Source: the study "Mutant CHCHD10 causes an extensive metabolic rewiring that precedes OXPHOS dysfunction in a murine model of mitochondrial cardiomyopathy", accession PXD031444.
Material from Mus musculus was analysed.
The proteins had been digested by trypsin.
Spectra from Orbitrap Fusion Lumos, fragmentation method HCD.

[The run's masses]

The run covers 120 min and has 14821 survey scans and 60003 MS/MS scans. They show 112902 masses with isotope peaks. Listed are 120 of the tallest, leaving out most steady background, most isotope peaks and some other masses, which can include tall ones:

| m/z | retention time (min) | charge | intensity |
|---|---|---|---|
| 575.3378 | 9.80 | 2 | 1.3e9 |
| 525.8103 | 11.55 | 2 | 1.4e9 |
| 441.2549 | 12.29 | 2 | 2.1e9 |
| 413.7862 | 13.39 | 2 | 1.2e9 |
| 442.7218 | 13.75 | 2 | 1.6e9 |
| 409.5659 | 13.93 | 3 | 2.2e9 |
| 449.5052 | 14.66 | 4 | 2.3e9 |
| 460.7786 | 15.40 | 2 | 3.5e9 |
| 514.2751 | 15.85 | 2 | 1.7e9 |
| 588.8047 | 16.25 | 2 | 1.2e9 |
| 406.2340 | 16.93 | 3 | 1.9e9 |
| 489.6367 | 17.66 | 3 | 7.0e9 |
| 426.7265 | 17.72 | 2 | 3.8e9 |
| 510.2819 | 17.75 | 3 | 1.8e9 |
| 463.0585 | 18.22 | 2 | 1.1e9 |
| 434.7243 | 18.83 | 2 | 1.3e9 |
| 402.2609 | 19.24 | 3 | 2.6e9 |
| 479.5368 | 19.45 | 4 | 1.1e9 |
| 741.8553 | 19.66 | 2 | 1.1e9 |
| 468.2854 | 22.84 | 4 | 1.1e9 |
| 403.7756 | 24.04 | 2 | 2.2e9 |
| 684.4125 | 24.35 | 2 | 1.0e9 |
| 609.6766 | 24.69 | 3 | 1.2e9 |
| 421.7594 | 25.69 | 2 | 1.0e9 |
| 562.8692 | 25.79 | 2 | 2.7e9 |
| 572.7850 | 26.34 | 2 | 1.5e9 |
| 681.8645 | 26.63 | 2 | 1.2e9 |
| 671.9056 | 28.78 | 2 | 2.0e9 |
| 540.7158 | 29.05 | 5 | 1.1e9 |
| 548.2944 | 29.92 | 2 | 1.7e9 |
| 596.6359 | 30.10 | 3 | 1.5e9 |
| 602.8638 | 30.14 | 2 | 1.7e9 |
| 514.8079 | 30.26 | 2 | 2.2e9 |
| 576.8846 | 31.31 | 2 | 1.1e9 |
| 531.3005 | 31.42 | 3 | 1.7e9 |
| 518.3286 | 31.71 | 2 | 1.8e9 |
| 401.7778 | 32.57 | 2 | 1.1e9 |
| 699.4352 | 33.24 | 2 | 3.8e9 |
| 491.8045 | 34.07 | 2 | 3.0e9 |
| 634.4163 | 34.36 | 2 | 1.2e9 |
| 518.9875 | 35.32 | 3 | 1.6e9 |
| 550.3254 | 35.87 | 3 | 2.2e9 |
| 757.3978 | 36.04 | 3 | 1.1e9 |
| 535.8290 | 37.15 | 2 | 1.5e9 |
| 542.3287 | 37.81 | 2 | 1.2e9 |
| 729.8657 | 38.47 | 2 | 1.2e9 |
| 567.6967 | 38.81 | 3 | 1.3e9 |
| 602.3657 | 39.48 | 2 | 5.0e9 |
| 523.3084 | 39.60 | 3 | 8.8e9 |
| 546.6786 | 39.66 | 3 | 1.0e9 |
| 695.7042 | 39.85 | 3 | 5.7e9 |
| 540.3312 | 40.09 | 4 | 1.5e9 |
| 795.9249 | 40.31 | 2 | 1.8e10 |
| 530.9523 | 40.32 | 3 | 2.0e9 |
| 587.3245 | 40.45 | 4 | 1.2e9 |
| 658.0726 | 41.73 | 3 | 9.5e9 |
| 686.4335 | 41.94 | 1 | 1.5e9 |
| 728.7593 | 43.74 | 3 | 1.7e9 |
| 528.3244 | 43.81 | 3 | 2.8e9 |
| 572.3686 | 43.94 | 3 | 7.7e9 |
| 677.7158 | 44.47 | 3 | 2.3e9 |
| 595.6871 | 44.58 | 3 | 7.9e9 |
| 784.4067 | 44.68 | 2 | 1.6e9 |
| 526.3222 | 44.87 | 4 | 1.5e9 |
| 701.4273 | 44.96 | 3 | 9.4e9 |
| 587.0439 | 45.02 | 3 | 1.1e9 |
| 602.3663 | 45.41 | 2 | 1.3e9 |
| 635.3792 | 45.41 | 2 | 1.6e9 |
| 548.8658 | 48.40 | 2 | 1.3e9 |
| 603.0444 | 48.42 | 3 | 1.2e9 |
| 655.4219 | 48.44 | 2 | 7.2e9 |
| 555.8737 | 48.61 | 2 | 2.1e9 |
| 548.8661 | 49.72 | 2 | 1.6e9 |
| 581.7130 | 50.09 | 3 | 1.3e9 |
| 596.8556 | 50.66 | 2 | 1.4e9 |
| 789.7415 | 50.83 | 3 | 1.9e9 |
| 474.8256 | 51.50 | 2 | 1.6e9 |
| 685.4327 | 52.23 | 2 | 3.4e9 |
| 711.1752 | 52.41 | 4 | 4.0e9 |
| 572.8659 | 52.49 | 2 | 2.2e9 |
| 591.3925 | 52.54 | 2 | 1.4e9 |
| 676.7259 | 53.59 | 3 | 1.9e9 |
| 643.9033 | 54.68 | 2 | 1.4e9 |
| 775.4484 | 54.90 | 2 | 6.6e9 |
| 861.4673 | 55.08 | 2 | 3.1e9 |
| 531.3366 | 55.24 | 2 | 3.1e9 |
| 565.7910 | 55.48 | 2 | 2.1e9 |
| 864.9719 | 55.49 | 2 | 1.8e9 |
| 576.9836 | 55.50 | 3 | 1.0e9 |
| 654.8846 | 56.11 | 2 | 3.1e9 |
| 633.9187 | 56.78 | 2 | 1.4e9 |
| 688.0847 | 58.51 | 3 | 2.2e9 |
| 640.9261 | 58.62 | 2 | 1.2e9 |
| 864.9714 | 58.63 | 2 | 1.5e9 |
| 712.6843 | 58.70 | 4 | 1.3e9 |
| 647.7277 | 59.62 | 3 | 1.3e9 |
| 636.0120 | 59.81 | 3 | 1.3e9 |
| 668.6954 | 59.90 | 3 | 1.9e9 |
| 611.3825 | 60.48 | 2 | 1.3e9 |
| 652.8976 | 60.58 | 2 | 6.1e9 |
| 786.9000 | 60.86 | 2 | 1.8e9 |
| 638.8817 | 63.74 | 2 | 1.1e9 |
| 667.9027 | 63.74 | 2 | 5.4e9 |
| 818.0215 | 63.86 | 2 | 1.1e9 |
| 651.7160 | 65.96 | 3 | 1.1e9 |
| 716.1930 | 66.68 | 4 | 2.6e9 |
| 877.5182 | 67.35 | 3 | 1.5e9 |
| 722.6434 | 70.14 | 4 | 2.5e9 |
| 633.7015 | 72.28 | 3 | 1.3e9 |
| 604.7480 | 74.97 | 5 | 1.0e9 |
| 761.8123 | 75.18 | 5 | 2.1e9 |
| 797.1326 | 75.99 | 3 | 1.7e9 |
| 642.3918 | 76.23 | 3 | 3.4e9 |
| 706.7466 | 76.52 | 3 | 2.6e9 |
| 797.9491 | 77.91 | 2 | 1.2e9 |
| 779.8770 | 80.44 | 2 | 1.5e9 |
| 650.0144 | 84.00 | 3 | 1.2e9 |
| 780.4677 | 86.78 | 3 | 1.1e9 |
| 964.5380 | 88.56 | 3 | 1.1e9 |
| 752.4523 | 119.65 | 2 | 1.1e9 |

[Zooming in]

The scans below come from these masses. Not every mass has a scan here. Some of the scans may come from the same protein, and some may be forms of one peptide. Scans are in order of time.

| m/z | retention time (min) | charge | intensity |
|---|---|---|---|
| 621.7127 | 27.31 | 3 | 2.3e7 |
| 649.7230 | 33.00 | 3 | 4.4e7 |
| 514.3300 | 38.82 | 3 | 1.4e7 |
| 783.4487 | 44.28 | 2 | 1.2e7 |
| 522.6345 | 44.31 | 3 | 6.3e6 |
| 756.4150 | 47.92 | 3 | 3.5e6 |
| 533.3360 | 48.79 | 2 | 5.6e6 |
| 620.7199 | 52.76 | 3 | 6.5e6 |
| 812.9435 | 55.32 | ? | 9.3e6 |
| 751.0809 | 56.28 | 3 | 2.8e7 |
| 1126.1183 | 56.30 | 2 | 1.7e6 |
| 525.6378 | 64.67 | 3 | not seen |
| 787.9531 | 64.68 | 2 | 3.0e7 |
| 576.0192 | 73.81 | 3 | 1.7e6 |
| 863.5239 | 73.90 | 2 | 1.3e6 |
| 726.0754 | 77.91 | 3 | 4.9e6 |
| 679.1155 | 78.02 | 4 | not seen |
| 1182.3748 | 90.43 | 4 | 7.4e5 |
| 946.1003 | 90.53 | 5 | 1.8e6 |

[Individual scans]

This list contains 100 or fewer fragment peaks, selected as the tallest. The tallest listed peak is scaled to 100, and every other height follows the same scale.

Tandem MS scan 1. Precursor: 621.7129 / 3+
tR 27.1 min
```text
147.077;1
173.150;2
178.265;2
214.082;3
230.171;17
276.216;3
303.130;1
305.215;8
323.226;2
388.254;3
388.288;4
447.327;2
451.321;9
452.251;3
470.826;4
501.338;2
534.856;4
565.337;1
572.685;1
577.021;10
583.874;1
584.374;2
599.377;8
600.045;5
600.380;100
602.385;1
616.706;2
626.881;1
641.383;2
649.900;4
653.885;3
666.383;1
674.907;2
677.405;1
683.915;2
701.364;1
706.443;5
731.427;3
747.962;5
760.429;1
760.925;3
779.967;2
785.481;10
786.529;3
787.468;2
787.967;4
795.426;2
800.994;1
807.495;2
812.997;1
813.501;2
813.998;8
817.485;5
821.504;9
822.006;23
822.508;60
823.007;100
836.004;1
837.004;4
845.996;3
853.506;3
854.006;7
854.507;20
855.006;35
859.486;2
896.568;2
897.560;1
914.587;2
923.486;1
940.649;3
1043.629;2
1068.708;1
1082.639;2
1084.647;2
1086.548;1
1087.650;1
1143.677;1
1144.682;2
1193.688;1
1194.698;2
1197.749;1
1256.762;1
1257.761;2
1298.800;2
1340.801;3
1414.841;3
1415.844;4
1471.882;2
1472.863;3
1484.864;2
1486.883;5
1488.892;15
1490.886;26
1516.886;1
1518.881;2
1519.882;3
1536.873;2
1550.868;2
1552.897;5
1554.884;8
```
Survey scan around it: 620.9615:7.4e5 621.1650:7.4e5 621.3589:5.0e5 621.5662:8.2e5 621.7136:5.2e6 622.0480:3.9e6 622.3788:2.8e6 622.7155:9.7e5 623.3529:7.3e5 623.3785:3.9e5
Best match: [TMTpro]-M[Oxidation]LTEQGK[TMTpro]K[TMTpro], 90%
Protein: NAD(P) transhydrogenase, mitochondrial (Nnt, Q61941)
Peak identities: prec-CH4SO+++ 600.380 | y1+ 451.321 | y5++ 599.377 | cleaved tag 305.215 | y7++ 706.443 | y4++ 534.856 | y3++ 470.826 | y6++ 649.900 | b1+ 452.251 | b4-CH4SO+ 731.427 | y3+ 940.649 | b2-CH4SO+ 501.338 | b5-CH4SO+ 859.486 | y6-NH3++ 641.383 | b4+ 795.426 | y6+ 1298.800 | b3-CH4SO+ 602.385 | y4+ 1068.708 | b2+ 565.337 | b3+ 666.383 | y5+ 1197.749 | b5+ 923.486

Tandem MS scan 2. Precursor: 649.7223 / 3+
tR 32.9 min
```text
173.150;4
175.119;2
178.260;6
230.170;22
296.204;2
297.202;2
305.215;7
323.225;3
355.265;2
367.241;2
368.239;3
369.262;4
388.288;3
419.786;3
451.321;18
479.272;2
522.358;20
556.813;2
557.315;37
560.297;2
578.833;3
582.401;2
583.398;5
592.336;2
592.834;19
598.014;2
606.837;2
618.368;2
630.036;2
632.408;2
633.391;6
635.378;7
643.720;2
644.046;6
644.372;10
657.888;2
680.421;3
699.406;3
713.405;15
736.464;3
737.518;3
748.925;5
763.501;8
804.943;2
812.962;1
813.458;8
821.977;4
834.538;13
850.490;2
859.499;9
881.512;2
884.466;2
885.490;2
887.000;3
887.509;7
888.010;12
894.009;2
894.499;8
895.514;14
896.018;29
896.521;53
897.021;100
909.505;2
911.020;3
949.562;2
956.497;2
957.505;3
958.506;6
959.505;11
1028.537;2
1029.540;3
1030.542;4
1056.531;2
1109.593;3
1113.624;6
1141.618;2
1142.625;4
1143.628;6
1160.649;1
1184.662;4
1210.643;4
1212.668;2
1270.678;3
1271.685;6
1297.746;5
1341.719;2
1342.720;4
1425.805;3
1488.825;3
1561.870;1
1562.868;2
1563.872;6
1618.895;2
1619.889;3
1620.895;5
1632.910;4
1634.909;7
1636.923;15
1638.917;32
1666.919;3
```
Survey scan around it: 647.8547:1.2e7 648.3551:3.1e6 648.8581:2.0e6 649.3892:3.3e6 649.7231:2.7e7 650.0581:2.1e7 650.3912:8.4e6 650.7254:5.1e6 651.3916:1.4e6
Best match: [TMTpro]-K[TMTpro]TC[Carbamidomethyl]DALQAK[TMTpro], 99%
Protein: NAD(P) transhydrogenase, mitochondrial (Nnt, Q61941)
Peak identities: b4++ 557.315 | y2+ 522.358 | b5++ 592.834 | y1+ 451.321 | b7++ 713.405 | y5+ 834.538 | y4+ 763.501 | cleaved tag 305.215 | b4+ 1113.624 | y3-NH3+ 633.391 | prec-NH3+++ 644.046 | b8++ 748.925 | b6+ 1297.746 | y8+ 1210.643 | b1++ 369.262 | b5+ 1184.662 | b2++ 419.786 | y7+ 1109.593 | b1+ 737.518 | b7+ 1425.805 | y6+ 949.562 | y3-H2O+ 632.408 | prec-H2O+++ 643.720

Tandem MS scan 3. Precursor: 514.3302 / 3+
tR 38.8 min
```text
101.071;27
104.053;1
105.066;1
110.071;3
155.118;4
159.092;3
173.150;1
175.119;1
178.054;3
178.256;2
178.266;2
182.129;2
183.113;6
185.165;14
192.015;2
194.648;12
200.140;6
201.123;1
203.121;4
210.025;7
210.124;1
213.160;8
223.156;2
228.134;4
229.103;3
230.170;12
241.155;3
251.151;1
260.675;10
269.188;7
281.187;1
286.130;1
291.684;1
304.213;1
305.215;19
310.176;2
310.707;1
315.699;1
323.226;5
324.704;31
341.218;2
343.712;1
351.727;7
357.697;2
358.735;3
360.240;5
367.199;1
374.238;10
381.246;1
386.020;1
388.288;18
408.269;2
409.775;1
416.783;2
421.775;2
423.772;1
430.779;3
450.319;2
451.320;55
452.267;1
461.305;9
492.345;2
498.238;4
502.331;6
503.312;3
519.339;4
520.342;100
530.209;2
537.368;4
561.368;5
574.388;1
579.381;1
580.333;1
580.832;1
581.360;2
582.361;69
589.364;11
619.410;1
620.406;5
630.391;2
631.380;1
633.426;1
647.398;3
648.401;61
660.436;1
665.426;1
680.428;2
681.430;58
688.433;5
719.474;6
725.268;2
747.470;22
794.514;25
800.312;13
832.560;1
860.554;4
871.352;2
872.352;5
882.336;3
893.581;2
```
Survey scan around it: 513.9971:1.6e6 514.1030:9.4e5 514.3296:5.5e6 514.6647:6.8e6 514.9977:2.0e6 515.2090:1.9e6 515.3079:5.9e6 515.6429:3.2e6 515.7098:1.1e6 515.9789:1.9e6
Best match: SK[TMTpro]QVIVMK[TMTpro], 99%
Protein: NAD(P) transhydrogenase, mitochondrial (Nnt, Q61941)
Peak identities: b2+ 520.342 | y2+ 582.361 | b3+ 648.401 | y3+ 681.430 | y1+ 451.320 | b3++ 324.704 | immonium Q 101.071 | y4+ 794.514 | b4+ 747.470 | cleaved tag 305.215 | int. VI-CO 185.165 | b4++ 374.238 | b2++ 260.675 | int. VI 213.160 | a4+ 719.474 | int. QV-CO 200.140 | b2-H2O+ 502.331 | int. K[TMTpro]Q 561.368 | a3+ 620.406 | int. QV 228.134 | b5+ 860.554 | b2-NH3+ 503.312 | b5++ 430.779 | b3-H2O+ 630.391 | a2+ 492.345 | y5+ 893.581 | y3++ 341.218 | b5-H2O++ 421.775 | y2++ 291.684 | immonium M 104.053 | int. K[TMTpro]QV 660.436 | b3-NH3+ 631.380 | b3-H2O++ 315.699 | a5+ 832.560

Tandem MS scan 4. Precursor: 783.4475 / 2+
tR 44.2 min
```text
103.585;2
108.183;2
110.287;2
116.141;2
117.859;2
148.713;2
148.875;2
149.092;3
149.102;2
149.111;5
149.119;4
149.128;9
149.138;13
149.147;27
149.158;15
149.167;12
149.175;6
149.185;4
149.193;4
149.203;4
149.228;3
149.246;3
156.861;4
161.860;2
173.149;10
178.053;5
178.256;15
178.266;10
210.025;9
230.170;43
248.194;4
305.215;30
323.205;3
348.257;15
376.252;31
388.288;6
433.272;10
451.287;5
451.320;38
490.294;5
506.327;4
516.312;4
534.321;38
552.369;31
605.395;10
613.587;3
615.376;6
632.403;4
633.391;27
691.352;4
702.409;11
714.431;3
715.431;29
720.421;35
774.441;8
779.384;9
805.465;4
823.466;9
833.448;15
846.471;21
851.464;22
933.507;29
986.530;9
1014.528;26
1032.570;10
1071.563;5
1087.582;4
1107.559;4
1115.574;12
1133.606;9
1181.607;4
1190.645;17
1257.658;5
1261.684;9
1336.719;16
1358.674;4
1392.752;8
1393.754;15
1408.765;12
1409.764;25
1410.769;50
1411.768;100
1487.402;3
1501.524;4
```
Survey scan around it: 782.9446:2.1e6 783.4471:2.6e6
Best match: [TMTpro]-AGTVSMYTK[TMTpro], 99%
Protein: NAD(P) transhydrogenase, mitochondrial (Nnt, Q61941)
Peak identities: b3+ 534.321 | y1+ 451.320 | b5+ 720.421 | b1+ 376.252 | y2+ 552.369 | cleaved tag 305.215 | y3+ 715.431 | y5+ 933.507 | b4+ 633.391 | b7+ 1014.528 | b6+ 851.464 | y4+ 846.471 | y8+ 1190.645 | a1+ 348.257 | b6-H2O+ 833.448 | b8+ 1115.574 | b5-H2O+ 702.409 | b2+ 433.272 | y6+ 1032.570 | a4+ 605.395 | a7+ 986.530 | a6+ 823.466 | prec-H2O++ 774.441 | b4-H2O+ 615.376 | a3+ 506.327 | b3-H2O+ 516.312 | a8+ 1087.582

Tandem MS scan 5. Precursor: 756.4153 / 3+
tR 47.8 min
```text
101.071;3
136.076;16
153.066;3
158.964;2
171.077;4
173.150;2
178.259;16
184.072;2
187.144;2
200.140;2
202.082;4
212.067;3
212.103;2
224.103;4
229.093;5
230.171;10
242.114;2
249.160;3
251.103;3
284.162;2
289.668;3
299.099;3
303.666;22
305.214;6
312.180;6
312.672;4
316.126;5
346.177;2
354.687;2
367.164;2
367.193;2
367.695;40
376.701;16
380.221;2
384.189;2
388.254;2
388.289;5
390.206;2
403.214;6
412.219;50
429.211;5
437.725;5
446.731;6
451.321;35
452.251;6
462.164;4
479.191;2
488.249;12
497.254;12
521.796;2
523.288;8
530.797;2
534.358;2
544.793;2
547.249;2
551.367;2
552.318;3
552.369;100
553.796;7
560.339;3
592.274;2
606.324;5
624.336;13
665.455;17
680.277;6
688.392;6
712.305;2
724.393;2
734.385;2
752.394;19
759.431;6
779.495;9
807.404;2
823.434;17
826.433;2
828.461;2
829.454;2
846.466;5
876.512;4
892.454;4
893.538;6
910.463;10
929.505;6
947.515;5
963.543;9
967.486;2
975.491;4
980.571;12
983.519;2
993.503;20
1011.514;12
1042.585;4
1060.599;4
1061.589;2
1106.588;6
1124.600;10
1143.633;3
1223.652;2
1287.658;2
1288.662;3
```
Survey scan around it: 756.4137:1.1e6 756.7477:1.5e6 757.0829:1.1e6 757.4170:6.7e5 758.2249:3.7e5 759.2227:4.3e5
Best match: [TMTpro]-M[Oxidation]ATQASTLYSNNITK[TMTpro], 99%
Protein: NAD(P) transhydrogenase, mitochondrial (Nnt, Q61941)
Peak identities: y2+ 552.369 | y1+ 451.321 | b7-H2O+ 993.503 | b4+ 752.394 | b5+ 823.434 | y3+ 665.455 | immonium Y 136.076 | b3+ 624.336 | y6+ 980.571 | b7+ 1011.514 | b8+ 1124.600 | b6+ 910.463 | y4+ 779.495 | y6-NH3+ 963.543 | b2+ 523.288 | b5-CH4SO+ 759.431 | cleaved tag 305.214 | b1+ 452.251 | b4-CH4SO+ 688.392 | y5+ 893.538 | b8-H2O+ 1106.588 | b3-H2O+ 606.324 | int. SNN 316.126 | int. SNNI 429.211 | b7-CH4SO+ 947.515 | int. NN 229.093 | b6-CH4SO+ 846.466 | b6-H2O+ 892.454 | b8-CH4SO+ 1060.599 | y5-NH3+ 876.512 | int. SN 202.082 | y7+ 1143.633 | b3-CH4SO+ 560.339 | int. YS 251.103 | immonium Q 101.071 | b9+ isotope 1288.662 | b9+ 1287.658 | int. SN-H2O 184.072 | y2-H2O+ 534.358 | int. YSNN 479.191 | b4-H2O+ 734.385 | a7+ 983.519

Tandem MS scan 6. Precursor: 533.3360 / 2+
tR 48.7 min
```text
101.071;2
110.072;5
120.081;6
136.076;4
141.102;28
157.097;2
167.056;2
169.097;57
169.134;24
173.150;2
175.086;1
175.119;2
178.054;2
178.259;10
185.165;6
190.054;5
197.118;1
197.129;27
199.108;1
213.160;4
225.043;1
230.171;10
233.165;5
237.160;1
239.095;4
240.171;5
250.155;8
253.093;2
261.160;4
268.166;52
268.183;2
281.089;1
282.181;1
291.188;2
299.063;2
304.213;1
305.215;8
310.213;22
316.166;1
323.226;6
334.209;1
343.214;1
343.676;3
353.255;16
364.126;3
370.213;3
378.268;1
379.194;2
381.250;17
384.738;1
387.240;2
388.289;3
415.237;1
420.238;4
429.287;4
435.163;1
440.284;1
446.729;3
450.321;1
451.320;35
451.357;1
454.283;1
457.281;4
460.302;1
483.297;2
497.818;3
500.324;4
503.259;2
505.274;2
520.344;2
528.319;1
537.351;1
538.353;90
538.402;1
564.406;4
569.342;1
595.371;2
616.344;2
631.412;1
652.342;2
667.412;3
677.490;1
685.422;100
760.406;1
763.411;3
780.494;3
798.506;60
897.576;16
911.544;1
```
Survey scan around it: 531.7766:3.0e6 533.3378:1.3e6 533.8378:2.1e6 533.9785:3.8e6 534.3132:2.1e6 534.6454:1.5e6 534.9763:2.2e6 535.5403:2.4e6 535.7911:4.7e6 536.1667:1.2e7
Best match: APVLFSK[TMTpro], 99%
Protein: NAD(P) transhydrogenase, mitochondrial (Nnt, Q61941)
Peak identities: y3+ 685.422 | y2+ 538.353 | y4+ 798.506 | b2+ 169.097 | b3+ 268.166 | y1+ 451.320 | a2+ 141.102 | int. PV 197.129 | int. PV-CO 169.134 | int. PVL 310.213 | b4+ 381.250 | y5+ 897.576 | a4+ 353.255 | b3-H2O+ 250.155 | cleaved tag 305.215 | int. VL-CO 185.165 | immonium F 120.081 | a3+ 240.171 | int. LF-CO 233.165 | a5+ 500.324 | int. PVLF 457.281 | int. VL 213.160 | int. LF 261.160 | y3-H2O+ 667.412 | y4-H2O+ 780.494 | y6++ 497.818 | y2-H2O+ 520.344 | y5-H2O++ 440.284 | b5+ 528.319

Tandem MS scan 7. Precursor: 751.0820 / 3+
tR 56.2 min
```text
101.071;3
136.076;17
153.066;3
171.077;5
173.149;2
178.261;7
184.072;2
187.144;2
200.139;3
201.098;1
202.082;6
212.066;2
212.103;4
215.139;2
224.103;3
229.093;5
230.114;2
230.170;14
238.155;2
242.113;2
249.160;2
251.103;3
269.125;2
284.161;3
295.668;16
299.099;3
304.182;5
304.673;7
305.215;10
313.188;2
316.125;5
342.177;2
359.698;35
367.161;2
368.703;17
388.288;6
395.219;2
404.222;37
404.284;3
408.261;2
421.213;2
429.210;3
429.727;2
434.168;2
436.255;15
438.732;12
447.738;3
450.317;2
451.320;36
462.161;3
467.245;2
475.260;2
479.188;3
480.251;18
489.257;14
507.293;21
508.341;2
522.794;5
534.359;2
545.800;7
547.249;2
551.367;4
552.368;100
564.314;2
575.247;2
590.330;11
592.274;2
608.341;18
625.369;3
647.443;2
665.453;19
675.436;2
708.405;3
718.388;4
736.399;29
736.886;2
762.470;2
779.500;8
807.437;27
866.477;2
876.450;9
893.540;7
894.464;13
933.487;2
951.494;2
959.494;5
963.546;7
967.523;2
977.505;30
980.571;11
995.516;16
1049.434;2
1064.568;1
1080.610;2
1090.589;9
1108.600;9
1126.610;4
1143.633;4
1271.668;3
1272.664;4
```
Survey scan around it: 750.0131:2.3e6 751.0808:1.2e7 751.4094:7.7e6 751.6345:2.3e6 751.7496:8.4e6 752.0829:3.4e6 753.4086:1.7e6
Compared with scan 5, the neutral mass is about 16.00 Da lighter. Shared peaks include scan 5's y1+, y2+, y3+, y4+, y5+, y6+ and y7+. Moved by the same mass: scan 5's b1+ to 436.255, b2+ to 507.293, b3+ to 608.341, b4+ to 736.399, b5+ to 807.437.
Best match: [TMTpro]-MATQASTLYSNNITK[TMTpro], 99%
Protein: NAD(P) transhydrogenase, mitochondrial (Nnt, Q61941)
Peak identities: y2+ 552.368 | y1+ 451.320 | b7-H2O+ 977.505 | b4+ 736.399 | b5+ 807.437 | b2+ 507.293 | y3+ 665.453 | b3+ 608.341 | immonium Y 136.076 | b7+ 995.516 | b1+ 436.255 | b6+ 894.464 | b3-H2O+ 590.330 | y6+ 980.571 | cleaved tag 305.215 | b8+ 1108.600 | b6-H2O+ 876.450 | b8-H2O+ 1090.589 | y4+ 779.500 | y5+ 893.540 | y6-NH3+ 963.546 | int. SN 202.082 | int. NN 229.093 | int. SNN 316.125 | y7+ 1143.633 | b4-H2O+ 718.388 | y7-NH3+ 1126.610 | b9+ isotope 1272.664 | int. TQ-H2O 212.103 | int. YSNN 479.188 | b9+ 1271.668 | immonium Q 101.071 | int. SNNI 429.210 | a4+ 708.405 | int. YS 251.103 | y2-H2O+ 534.359 | a7+ 967.523 | y4-NH3+ 762.470 | a1+ 408.261 | int. SN-H2O 184.072 | a8+ 1080.610 | int. TL 215.139 | int. TL-CO 187.144 | int. TQ 230.114 | y3-H2O+ 647.443 | int. NNI 342.177 | a6+ 866.477 | int. NN-CO 201.098

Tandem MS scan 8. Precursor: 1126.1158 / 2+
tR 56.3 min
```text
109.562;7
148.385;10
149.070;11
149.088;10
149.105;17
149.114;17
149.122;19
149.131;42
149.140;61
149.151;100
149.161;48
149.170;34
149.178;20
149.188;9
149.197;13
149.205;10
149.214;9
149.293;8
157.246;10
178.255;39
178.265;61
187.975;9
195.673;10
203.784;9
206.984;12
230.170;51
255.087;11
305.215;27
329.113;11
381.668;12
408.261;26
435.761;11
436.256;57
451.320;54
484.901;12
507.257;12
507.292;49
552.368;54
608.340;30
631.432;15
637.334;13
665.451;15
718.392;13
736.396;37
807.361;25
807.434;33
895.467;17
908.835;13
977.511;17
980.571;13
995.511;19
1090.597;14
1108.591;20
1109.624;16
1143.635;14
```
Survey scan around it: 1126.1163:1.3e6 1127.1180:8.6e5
Same neutral mass as scan 7, in a different charge state and at about the same time. Recurring here: that scan's b5+, b7+, b8+, y1+, y2+, y3+, y6+ and y7+.
Best match: [TMTpro]-MATQASTLYSNNITK[TMTpro], 99%
Protein: NAD(P) transhydrogenase, mitochondrial (Nnt, Q61941)
Peak identities: b1+ 436.256 | y1+ 451.320 | y2+ 552.368 | b2+ 507.292 | b4+ 736.396 | b5+ 807.434 | b3+ 608.340 | cleaved tag 305.215 | a1+ 408.261 | b8+ 1108.591 | b7+ 995.511 | b7-H2O+ 977.511 | y3+ 665.451 | b8-H2O+ 1090.597 | y7+ 1143.635 | y6+ 980.571 | b4-H2O+ 718.392

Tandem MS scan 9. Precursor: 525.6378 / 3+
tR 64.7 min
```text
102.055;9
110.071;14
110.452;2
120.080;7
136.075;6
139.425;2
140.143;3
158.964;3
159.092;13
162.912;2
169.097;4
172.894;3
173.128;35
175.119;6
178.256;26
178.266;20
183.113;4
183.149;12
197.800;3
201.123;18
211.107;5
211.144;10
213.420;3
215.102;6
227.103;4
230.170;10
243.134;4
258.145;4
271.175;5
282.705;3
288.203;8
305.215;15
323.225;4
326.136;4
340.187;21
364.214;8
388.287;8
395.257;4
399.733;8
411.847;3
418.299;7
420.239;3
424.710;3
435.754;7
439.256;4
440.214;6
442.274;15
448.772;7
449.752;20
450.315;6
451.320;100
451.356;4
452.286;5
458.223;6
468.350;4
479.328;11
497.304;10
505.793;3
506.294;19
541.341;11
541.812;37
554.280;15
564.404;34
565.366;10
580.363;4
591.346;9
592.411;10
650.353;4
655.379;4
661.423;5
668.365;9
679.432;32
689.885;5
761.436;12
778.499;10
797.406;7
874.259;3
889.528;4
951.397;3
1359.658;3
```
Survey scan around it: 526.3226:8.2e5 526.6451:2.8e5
Best match: SLGAEPLEVDLK[TMTpro], 99%
Protein: NAD(P) transhydrogenase, mitochondrial (Nnt, Q61941)
Peak identities: y1+ 451.320 | a2+ 173.128 | y2+ 564.404 | y3+ 679.432 | int. EPL 340.187 | b2+ 201.123 | cleaved tag 305.215 | int. PLEVD 554.280 | y4+ 778.499 | immonium E 102.055 | b7+ 668.365 | b8+ 797.406 | b5+ 458.223 | b5-H2O+ 440.214 | y3-H2O+ 661.423 | int. PLEV 439.256 | b2-H2O+ 183.113 | y5-H2O+ 889.528 | b7-H2O+ 650.353 | b3+ 258.145 | y2++ 282.705

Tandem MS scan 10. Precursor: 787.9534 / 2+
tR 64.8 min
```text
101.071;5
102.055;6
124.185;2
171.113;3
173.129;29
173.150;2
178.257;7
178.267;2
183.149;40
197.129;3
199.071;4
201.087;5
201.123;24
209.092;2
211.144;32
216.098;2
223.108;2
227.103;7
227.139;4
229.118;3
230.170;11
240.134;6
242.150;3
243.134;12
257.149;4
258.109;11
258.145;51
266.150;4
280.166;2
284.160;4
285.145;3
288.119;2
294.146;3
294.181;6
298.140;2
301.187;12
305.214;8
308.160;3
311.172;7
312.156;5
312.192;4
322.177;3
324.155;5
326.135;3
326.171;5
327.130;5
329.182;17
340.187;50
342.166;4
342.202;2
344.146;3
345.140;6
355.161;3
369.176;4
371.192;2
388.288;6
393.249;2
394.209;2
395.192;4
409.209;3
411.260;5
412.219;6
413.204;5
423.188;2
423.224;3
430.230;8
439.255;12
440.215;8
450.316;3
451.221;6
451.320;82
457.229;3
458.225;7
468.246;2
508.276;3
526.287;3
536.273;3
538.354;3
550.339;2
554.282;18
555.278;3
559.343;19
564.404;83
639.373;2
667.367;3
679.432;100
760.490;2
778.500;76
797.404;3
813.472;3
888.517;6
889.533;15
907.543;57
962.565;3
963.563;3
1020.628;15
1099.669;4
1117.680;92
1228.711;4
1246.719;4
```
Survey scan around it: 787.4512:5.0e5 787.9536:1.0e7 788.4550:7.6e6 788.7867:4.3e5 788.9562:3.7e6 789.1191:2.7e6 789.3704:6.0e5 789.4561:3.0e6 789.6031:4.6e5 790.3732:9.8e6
The same neutral mass as scan 9, in a different charge state and at about the same time. Recurring here: scan 9's b2+, b3+, b5+, b8+, y1+, y2+, y3+ and y4+.
Best match: SLGAEPLEVDLK[TMTpro], 99%
Protein: NAD(P) transhydrogenase, mitochondrial (Nnt, Q61941)
Peak identities: y3+ 679.432 | y7+ 1117.680 | y2+ 564.404 | y1+ 451.320 | y4+ 778.500 | y5+ 907.543 | b3+ 258.145 | int. EPL 340.187 | int. PL-CO 183.149 | int. PL 211.144 | a2+ 173.129 | b2+ 201.123 | y7++ 559.343 | int. PLEVD 554.282 | b4+ 329.182 | y6+ 1020.628 | y5-H2O+ 889.533 | a4+ 301.187 | int. LE 243.134 | int. PLEV 439.255 | int. GAE 258.109 | b5-H2O+ 440.215 | cleaved tag 305.214 | a5+ 430.230 | b5+ 458.225 | int. EP 227.103 | b4-H2O+ 311.172 | immonium E 102.055 | b3-H2O+ 240.134 | int. AE 201.087 | y8+ 1246.719 | y7-H2O+ 1099.669 | y8-H2O+ 1228.711 | int. LGA 242.150 | int. LG 171.113 | int. EPL-H2O 322.177 | b8+ 797.404 | b6+ 555.278 | int. EV 229.118 | int. EVD 344.146 | int. PLEVDL 667.367 | int. GAEP 355.161 | int. EVD-H2O 326.135 | int. LEVD 457.229 | y4-H2O+ 760.490 | y7-H2O++ 550.339 | int. AEP 298.140 | int. LEV 342.202 | int. LGAE 371.192 | int. EP-H2O 209.092

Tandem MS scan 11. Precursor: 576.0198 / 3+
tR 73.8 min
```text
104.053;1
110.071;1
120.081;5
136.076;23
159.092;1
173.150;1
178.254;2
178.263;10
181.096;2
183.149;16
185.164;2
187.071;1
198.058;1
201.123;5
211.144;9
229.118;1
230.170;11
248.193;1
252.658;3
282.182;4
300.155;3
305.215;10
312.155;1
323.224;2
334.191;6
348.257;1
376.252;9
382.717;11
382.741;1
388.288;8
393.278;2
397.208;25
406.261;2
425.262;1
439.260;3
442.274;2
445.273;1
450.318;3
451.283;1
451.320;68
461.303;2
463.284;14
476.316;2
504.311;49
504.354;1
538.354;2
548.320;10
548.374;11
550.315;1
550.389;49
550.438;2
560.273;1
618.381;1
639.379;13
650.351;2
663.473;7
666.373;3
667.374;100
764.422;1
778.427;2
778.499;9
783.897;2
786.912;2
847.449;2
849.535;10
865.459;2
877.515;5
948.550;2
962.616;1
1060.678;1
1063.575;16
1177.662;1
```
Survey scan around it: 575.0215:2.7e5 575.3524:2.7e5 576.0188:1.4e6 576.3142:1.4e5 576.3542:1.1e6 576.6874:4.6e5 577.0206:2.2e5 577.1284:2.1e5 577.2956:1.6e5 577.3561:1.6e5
Best match: [TMTpro]-AQYPIADLVK[TMTpro], 99%
Protein: NAD(P) transhydrogenase, mitochondrial (Nnt, Q61941)
Peak identities: b3+ 667.374 | y1+ 451.320 | y2+ 550.389 | b2+ 504.311 | int. PIAD 397.208 | immonium Y 136.076 | int. PI-CO 183.149 | b7+ 1063.575 | a3+ 639.379 | cleaved tag 305.215 | y5+ 849.535 | b1+ 376.252 | int. PI 211.144 | y4+ 778.499 | y3+ 663.473 | b5+ 877.515 | int. DL-CO 201.123 | int. PIA 282.182 | int. IAD 300.155 | a2+ 476.316 | b3-NH3+ 650.351 | b6+ 948.550 | b4+ 764.422 | int. DL 229.118 | a1+ 348.257 | int. AD 187.071 | y6+ 962.616

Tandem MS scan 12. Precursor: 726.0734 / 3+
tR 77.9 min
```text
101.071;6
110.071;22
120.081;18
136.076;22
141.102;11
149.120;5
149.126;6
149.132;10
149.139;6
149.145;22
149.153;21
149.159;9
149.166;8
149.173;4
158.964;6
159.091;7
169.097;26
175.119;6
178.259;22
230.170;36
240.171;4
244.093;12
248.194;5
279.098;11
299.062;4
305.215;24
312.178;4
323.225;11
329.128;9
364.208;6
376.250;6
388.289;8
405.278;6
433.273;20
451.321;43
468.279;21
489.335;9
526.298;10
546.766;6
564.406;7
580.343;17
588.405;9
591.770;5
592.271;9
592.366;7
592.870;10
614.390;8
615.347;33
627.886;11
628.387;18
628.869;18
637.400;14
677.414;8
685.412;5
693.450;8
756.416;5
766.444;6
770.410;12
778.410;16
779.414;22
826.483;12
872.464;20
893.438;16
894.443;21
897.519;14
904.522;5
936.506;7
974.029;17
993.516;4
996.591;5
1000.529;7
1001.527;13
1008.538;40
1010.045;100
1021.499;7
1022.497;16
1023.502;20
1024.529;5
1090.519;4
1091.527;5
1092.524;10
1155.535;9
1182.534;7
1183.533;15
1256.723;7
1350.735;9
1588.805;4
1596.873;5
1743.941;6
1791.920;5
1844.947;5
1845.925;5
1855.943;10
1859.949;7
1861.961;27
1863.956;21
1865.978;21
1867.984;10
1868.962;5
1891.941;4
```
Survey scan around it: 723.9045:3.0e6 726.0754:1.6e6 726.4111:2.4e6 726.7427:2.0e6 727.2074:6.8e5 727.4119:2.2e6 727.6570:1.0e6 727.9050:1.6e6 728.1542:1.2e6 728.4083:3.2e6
Best match: [TMTpro]-QFFVAVEREEWK[TMTpro], 99%
Protein: Eukaryotic initiation factor 4A-III (Eif4a3, Q91VC3)
Peak identities: y1+ 451.321 | cleaved tag 305.215 | b1+ 433.273 | immonium F 120.081 | b2+ 580.343 | y2+ 637.400 | b5+ 897.519 | b10++ 770.410 | b4+ 826.483 | y5++ 526.298 | y8+ 1350.735 | immonium W 159.091 | y11+ 1743.941 | immonium Q 101.071 | y3+ 766.444 | a1+ 405.278 | b6+ 996.591 | y10+ 1596.873

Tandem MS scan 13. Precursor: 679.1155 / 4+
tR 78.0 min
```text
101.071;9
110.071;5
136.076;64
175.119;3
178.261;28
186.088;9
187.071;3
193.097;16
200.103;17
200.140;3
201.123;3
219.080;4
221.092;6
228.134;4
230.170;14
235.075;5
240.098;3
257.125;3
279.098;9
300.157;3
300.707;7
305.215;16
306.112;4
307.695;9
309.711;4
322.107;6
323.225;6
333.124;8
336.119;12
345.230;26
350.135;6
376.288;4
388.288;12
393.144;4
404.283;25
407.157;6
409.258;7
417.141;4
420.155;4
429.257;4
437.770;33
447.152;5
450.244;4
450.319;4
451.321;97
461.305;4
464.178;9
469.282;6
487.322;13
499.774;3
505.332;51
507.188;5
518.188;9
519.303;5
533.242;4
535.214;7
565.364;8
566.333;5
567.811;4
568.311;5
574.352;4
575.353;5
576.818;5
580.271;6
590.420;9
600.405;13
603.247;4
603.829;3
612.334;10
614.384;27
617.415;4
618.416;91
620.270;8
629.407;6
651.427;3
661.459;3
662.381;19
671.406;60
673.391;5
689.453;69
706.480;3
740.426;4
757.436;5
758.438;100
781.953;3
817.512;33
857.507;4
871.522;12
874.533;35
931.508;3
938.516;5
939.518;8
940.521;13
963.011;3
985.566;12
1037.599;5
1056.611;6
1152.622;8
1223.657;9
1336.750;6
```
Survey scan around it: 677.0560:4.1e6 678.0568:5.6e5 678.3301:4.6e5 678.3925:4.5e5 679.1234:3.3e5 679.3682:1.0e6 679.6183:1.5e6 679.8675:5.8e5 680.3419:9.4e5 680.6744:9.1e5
Best match: [TMTpro]-VTIAQGYDALSSM[Oxidation]ANISGYK[TMTpro], 99%
Protein: NAD(P) transhydrogenase, mitochondrial (Nnt, Q61941)
Peak identities: y4+ 758.438 | y1+ 451.321 | b3+ 618.416 | b4+ 689.453 | immonium Y 136.076 | y3+ 671.406 | b2+ 505.332 | b6+ 874.533 | b5+ 817.512 | y2+ 614.384 | b1+ 404.283 | int. AQ 200.103 | int. GY-CO 193.097 | cleaved tag 305.215 | b2-H2O+ 487.322 | b3-H2O+ 600.405 | y5+ 871.522 | int. GYD 336.119 | y6+ 985.566 | int. QGYD 464.178 | b9+ 1223.657 | int. YD 279.098 | a3+ 590.420 | int. QG 186.088 | y2++ 307.695 | immonium Q 101.071 | b8+ 1152.622 | int. M[Oxidation]AN 333.124 | y7+ 1056.611 | int. GY 221.092 | int. SSM[Oxidation] 322.107 | int. GYDA 407.157 | b10+ 1336.750 | int. YDA 350.135 | int. SM[Oxidation] 235.075 | b7+ 1037.599 | int. SSM[Oxidation]A 393.144 | b6-NH3+ 857.507 | y4-H2O+ 740.426 | int. NI 228.134 | int. SM[Oxidation]A 306.112 | int. M[Oxidation]A 219.080 | int. SM[Oxidation]AN 420.155 | a1+ 376.288 | int. AQG 257.125 | int. LS 201.123 | int. DA 187.071 | int. DAL 300.157 | a4+ 661.459 | int. NI-CO 200.140

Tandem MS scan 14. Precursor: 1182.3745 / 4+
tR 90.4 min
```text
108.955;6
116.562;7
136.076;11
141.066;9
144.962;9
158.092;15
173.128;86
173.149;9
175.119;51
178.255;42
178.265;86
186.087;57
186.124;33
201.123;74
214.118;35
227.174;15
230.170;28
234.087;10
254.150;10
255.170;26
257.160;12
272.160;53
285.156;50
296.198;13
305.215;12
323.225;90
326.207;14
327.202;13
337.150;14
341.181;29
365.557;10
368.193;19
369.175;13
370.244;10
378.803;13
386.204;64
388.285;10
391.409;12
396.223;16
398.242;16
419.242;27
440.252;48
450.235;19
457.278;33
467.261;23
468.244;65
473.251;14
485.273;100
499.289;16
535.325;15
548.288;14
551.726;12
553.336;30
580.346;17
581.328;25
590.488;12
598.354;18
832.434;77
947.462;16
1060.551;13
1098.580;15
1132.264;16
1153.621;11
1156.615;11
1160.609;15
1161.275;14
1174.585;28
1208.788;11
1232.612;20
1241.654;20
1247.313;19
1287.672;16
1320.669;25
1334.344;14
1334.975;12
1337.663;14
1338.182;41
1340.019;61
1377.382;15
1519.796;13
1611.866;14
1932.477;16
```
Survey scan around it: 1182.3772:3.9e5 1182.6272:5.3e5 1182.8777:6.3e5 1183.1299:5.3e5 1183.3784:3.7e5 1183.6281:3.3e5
Best match: [TMTpro]-SLANVILGGYGTTSTAGGK[TMTpro]PMEISGTHTEINLDNAVEMIR, 60%
Protein: NAD(P) transhydrogenase, mitochondrial (Nnt, Q61941), if the peptide is right
Peak identities: y7+ 832.434 | y1+ 175.119 | y10+ 1174.585 | y3+ 419.242 | y11+ 1287.672 | y8+ 947.462 | y1-NH3+ 158.092 | y4+ 548.288 | y9+ 1060.551 | cleaved tag 305.215 | immonium Y 136.076

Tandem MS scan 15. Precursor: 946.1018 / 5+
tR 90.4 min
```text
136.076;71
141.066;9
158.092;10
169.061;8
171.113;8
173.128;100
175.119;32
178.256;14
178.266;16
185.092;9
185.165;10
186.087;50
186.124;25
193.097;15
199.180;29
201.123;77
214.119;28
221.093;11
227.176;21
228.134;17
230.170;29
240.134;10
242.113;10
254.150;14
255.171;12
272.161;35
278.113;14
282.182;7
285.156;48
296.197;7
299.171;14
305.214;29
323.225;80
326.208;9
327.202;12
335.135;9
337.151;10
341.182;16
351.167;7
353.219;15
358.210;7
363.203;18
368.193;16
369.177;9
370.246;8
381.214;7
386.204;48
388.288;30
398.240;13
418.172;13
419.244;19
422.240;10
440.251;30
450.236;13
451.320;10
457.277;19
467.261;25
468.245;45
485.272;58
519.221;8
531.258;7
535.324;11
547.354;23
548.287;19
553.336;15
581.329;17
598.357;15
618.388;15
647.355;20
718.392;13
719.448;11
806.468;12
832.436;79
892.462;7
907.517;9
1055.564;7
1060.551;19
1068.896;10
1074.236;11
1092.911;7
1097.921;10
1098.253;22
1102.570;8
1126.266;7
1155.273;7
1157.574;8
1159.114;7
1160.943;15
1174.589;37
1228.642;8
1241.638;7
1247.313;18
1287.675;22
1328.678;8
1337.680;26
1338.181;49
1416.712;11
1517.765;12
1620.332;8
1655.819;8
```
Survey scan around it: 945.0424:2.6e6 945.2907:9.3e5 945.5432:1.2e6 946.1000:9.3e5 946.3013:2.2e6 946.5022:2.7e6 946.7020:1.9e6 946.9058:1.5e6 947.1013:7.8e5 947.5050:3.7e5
Best match: [TMTpro]-SLANVILGGYGTTSTAGGK[TMTpro]PMEISGTHTEINLDNAVEMIR, 90%
Protein: NAD(P) transhydrogenase, mitochondrial (Nnt, Q61941)
Peak identities: y7+ 832.436 | immonium Y 136.076 | y10+ 1174.589 | y1+ 175.119 | cleaved tag 305.214 | y11+ 1287.675 | y5+ 647.355 | y3+ 419.244 | y9+ 1060.551 | y4+ 548.287 | y6+ 718.392 | y13+ 1517.765 | y12+ 1416.712 | y1-NH3+ 158.092 | y4-NH3+ 531.258

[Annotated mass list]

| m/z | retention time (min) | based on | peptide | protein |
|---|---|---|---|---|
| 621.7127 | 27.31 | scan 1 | [TMTpro]-M[Oxidation]LTEQGK[TMTpro]K[TMTpro] | Nnt |
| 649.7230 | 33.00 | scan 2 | [TMTpro]-K[TMTpro]TC[Carbamidomethyl]DALQAK[TMTpro] | Nnt |
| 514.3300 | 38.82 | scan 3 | SK[TMTpro]QVIVMK[TMTpro] | Nnt |
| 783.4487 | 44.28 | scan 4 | [TMTpro]-AGTVSMYTK[TMTpro] | Nnt |
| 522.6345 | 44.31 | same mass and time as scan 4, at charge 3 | [TMTpro]-AGTVSMYTK[TMTpro] | Nnt |
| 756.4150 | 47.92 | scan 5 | [TMTpro]-M[Oxidation]ATQASTLYSNNITK[TMTpro] | Nnt |
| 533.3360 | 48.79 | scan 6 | APVLFSK[TMTpro] | Nnt |
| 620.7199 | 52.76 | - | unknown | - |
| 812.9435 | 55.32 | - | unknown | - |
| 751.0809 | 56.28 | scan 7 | [TMTpro]-MATQASTLYSNNITK[TMTpro] | Nnt |
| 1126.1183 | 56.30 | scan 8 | [TMTpro]-MATQASTLYSNNITK[TMTpro] | Nnt |
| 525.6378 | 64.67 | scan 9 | SLGAEPLEVDLK[TMTpro] | Nnt |
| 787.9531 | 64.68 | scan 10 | SLGAEPLEVDLK[TMTpro] | Nnt |
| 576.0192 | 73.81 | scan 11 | [TMTpro]-AQYPIADLVK[TMTpro] | Nnt |
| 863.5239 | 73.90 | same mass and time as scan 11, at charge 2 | [TMTpro]-AQYPIADLVK[TMTpro] | Nnt |
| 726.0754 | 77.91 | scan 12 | [TMTpro]-QFFVAVEREEWK[TMTpro] | Eif4a3 |
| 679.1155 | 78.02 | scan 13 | [TMTpro]-VTIAQGYDALSSM[Oxidation]ANISGYK[TMTpro] | Nnt |
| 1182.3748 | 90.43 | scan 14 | [TMTpro]-SLANVILGGYGTTSTAGGK[TMTpro]PMEISGTHTEINLDNAVEMIR (uncertain) | Nnt, if the peptide is right |
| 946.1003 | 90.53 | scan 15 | [TMTpro]-SLANVILGGYGTTSTAGGK[TMTpro]PMEISGTHTEINLDNAVEMIR | Nnt |

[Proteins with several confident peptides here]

- Scans 1, 2, 3, 4, 5, 6, 7, 8, 9, 10, 11, 13 and 15: 10 peptides of NAD(P) transhydrogenase, mitochondrial (Nnt, Q61941). These scans cover residues 183-202, 268-279, 325-331, 380-394, 463-471, 883-922, 940-957, 1035-1042 and 1071-1079 of its 1086 residues. Scan 14 may belong here too.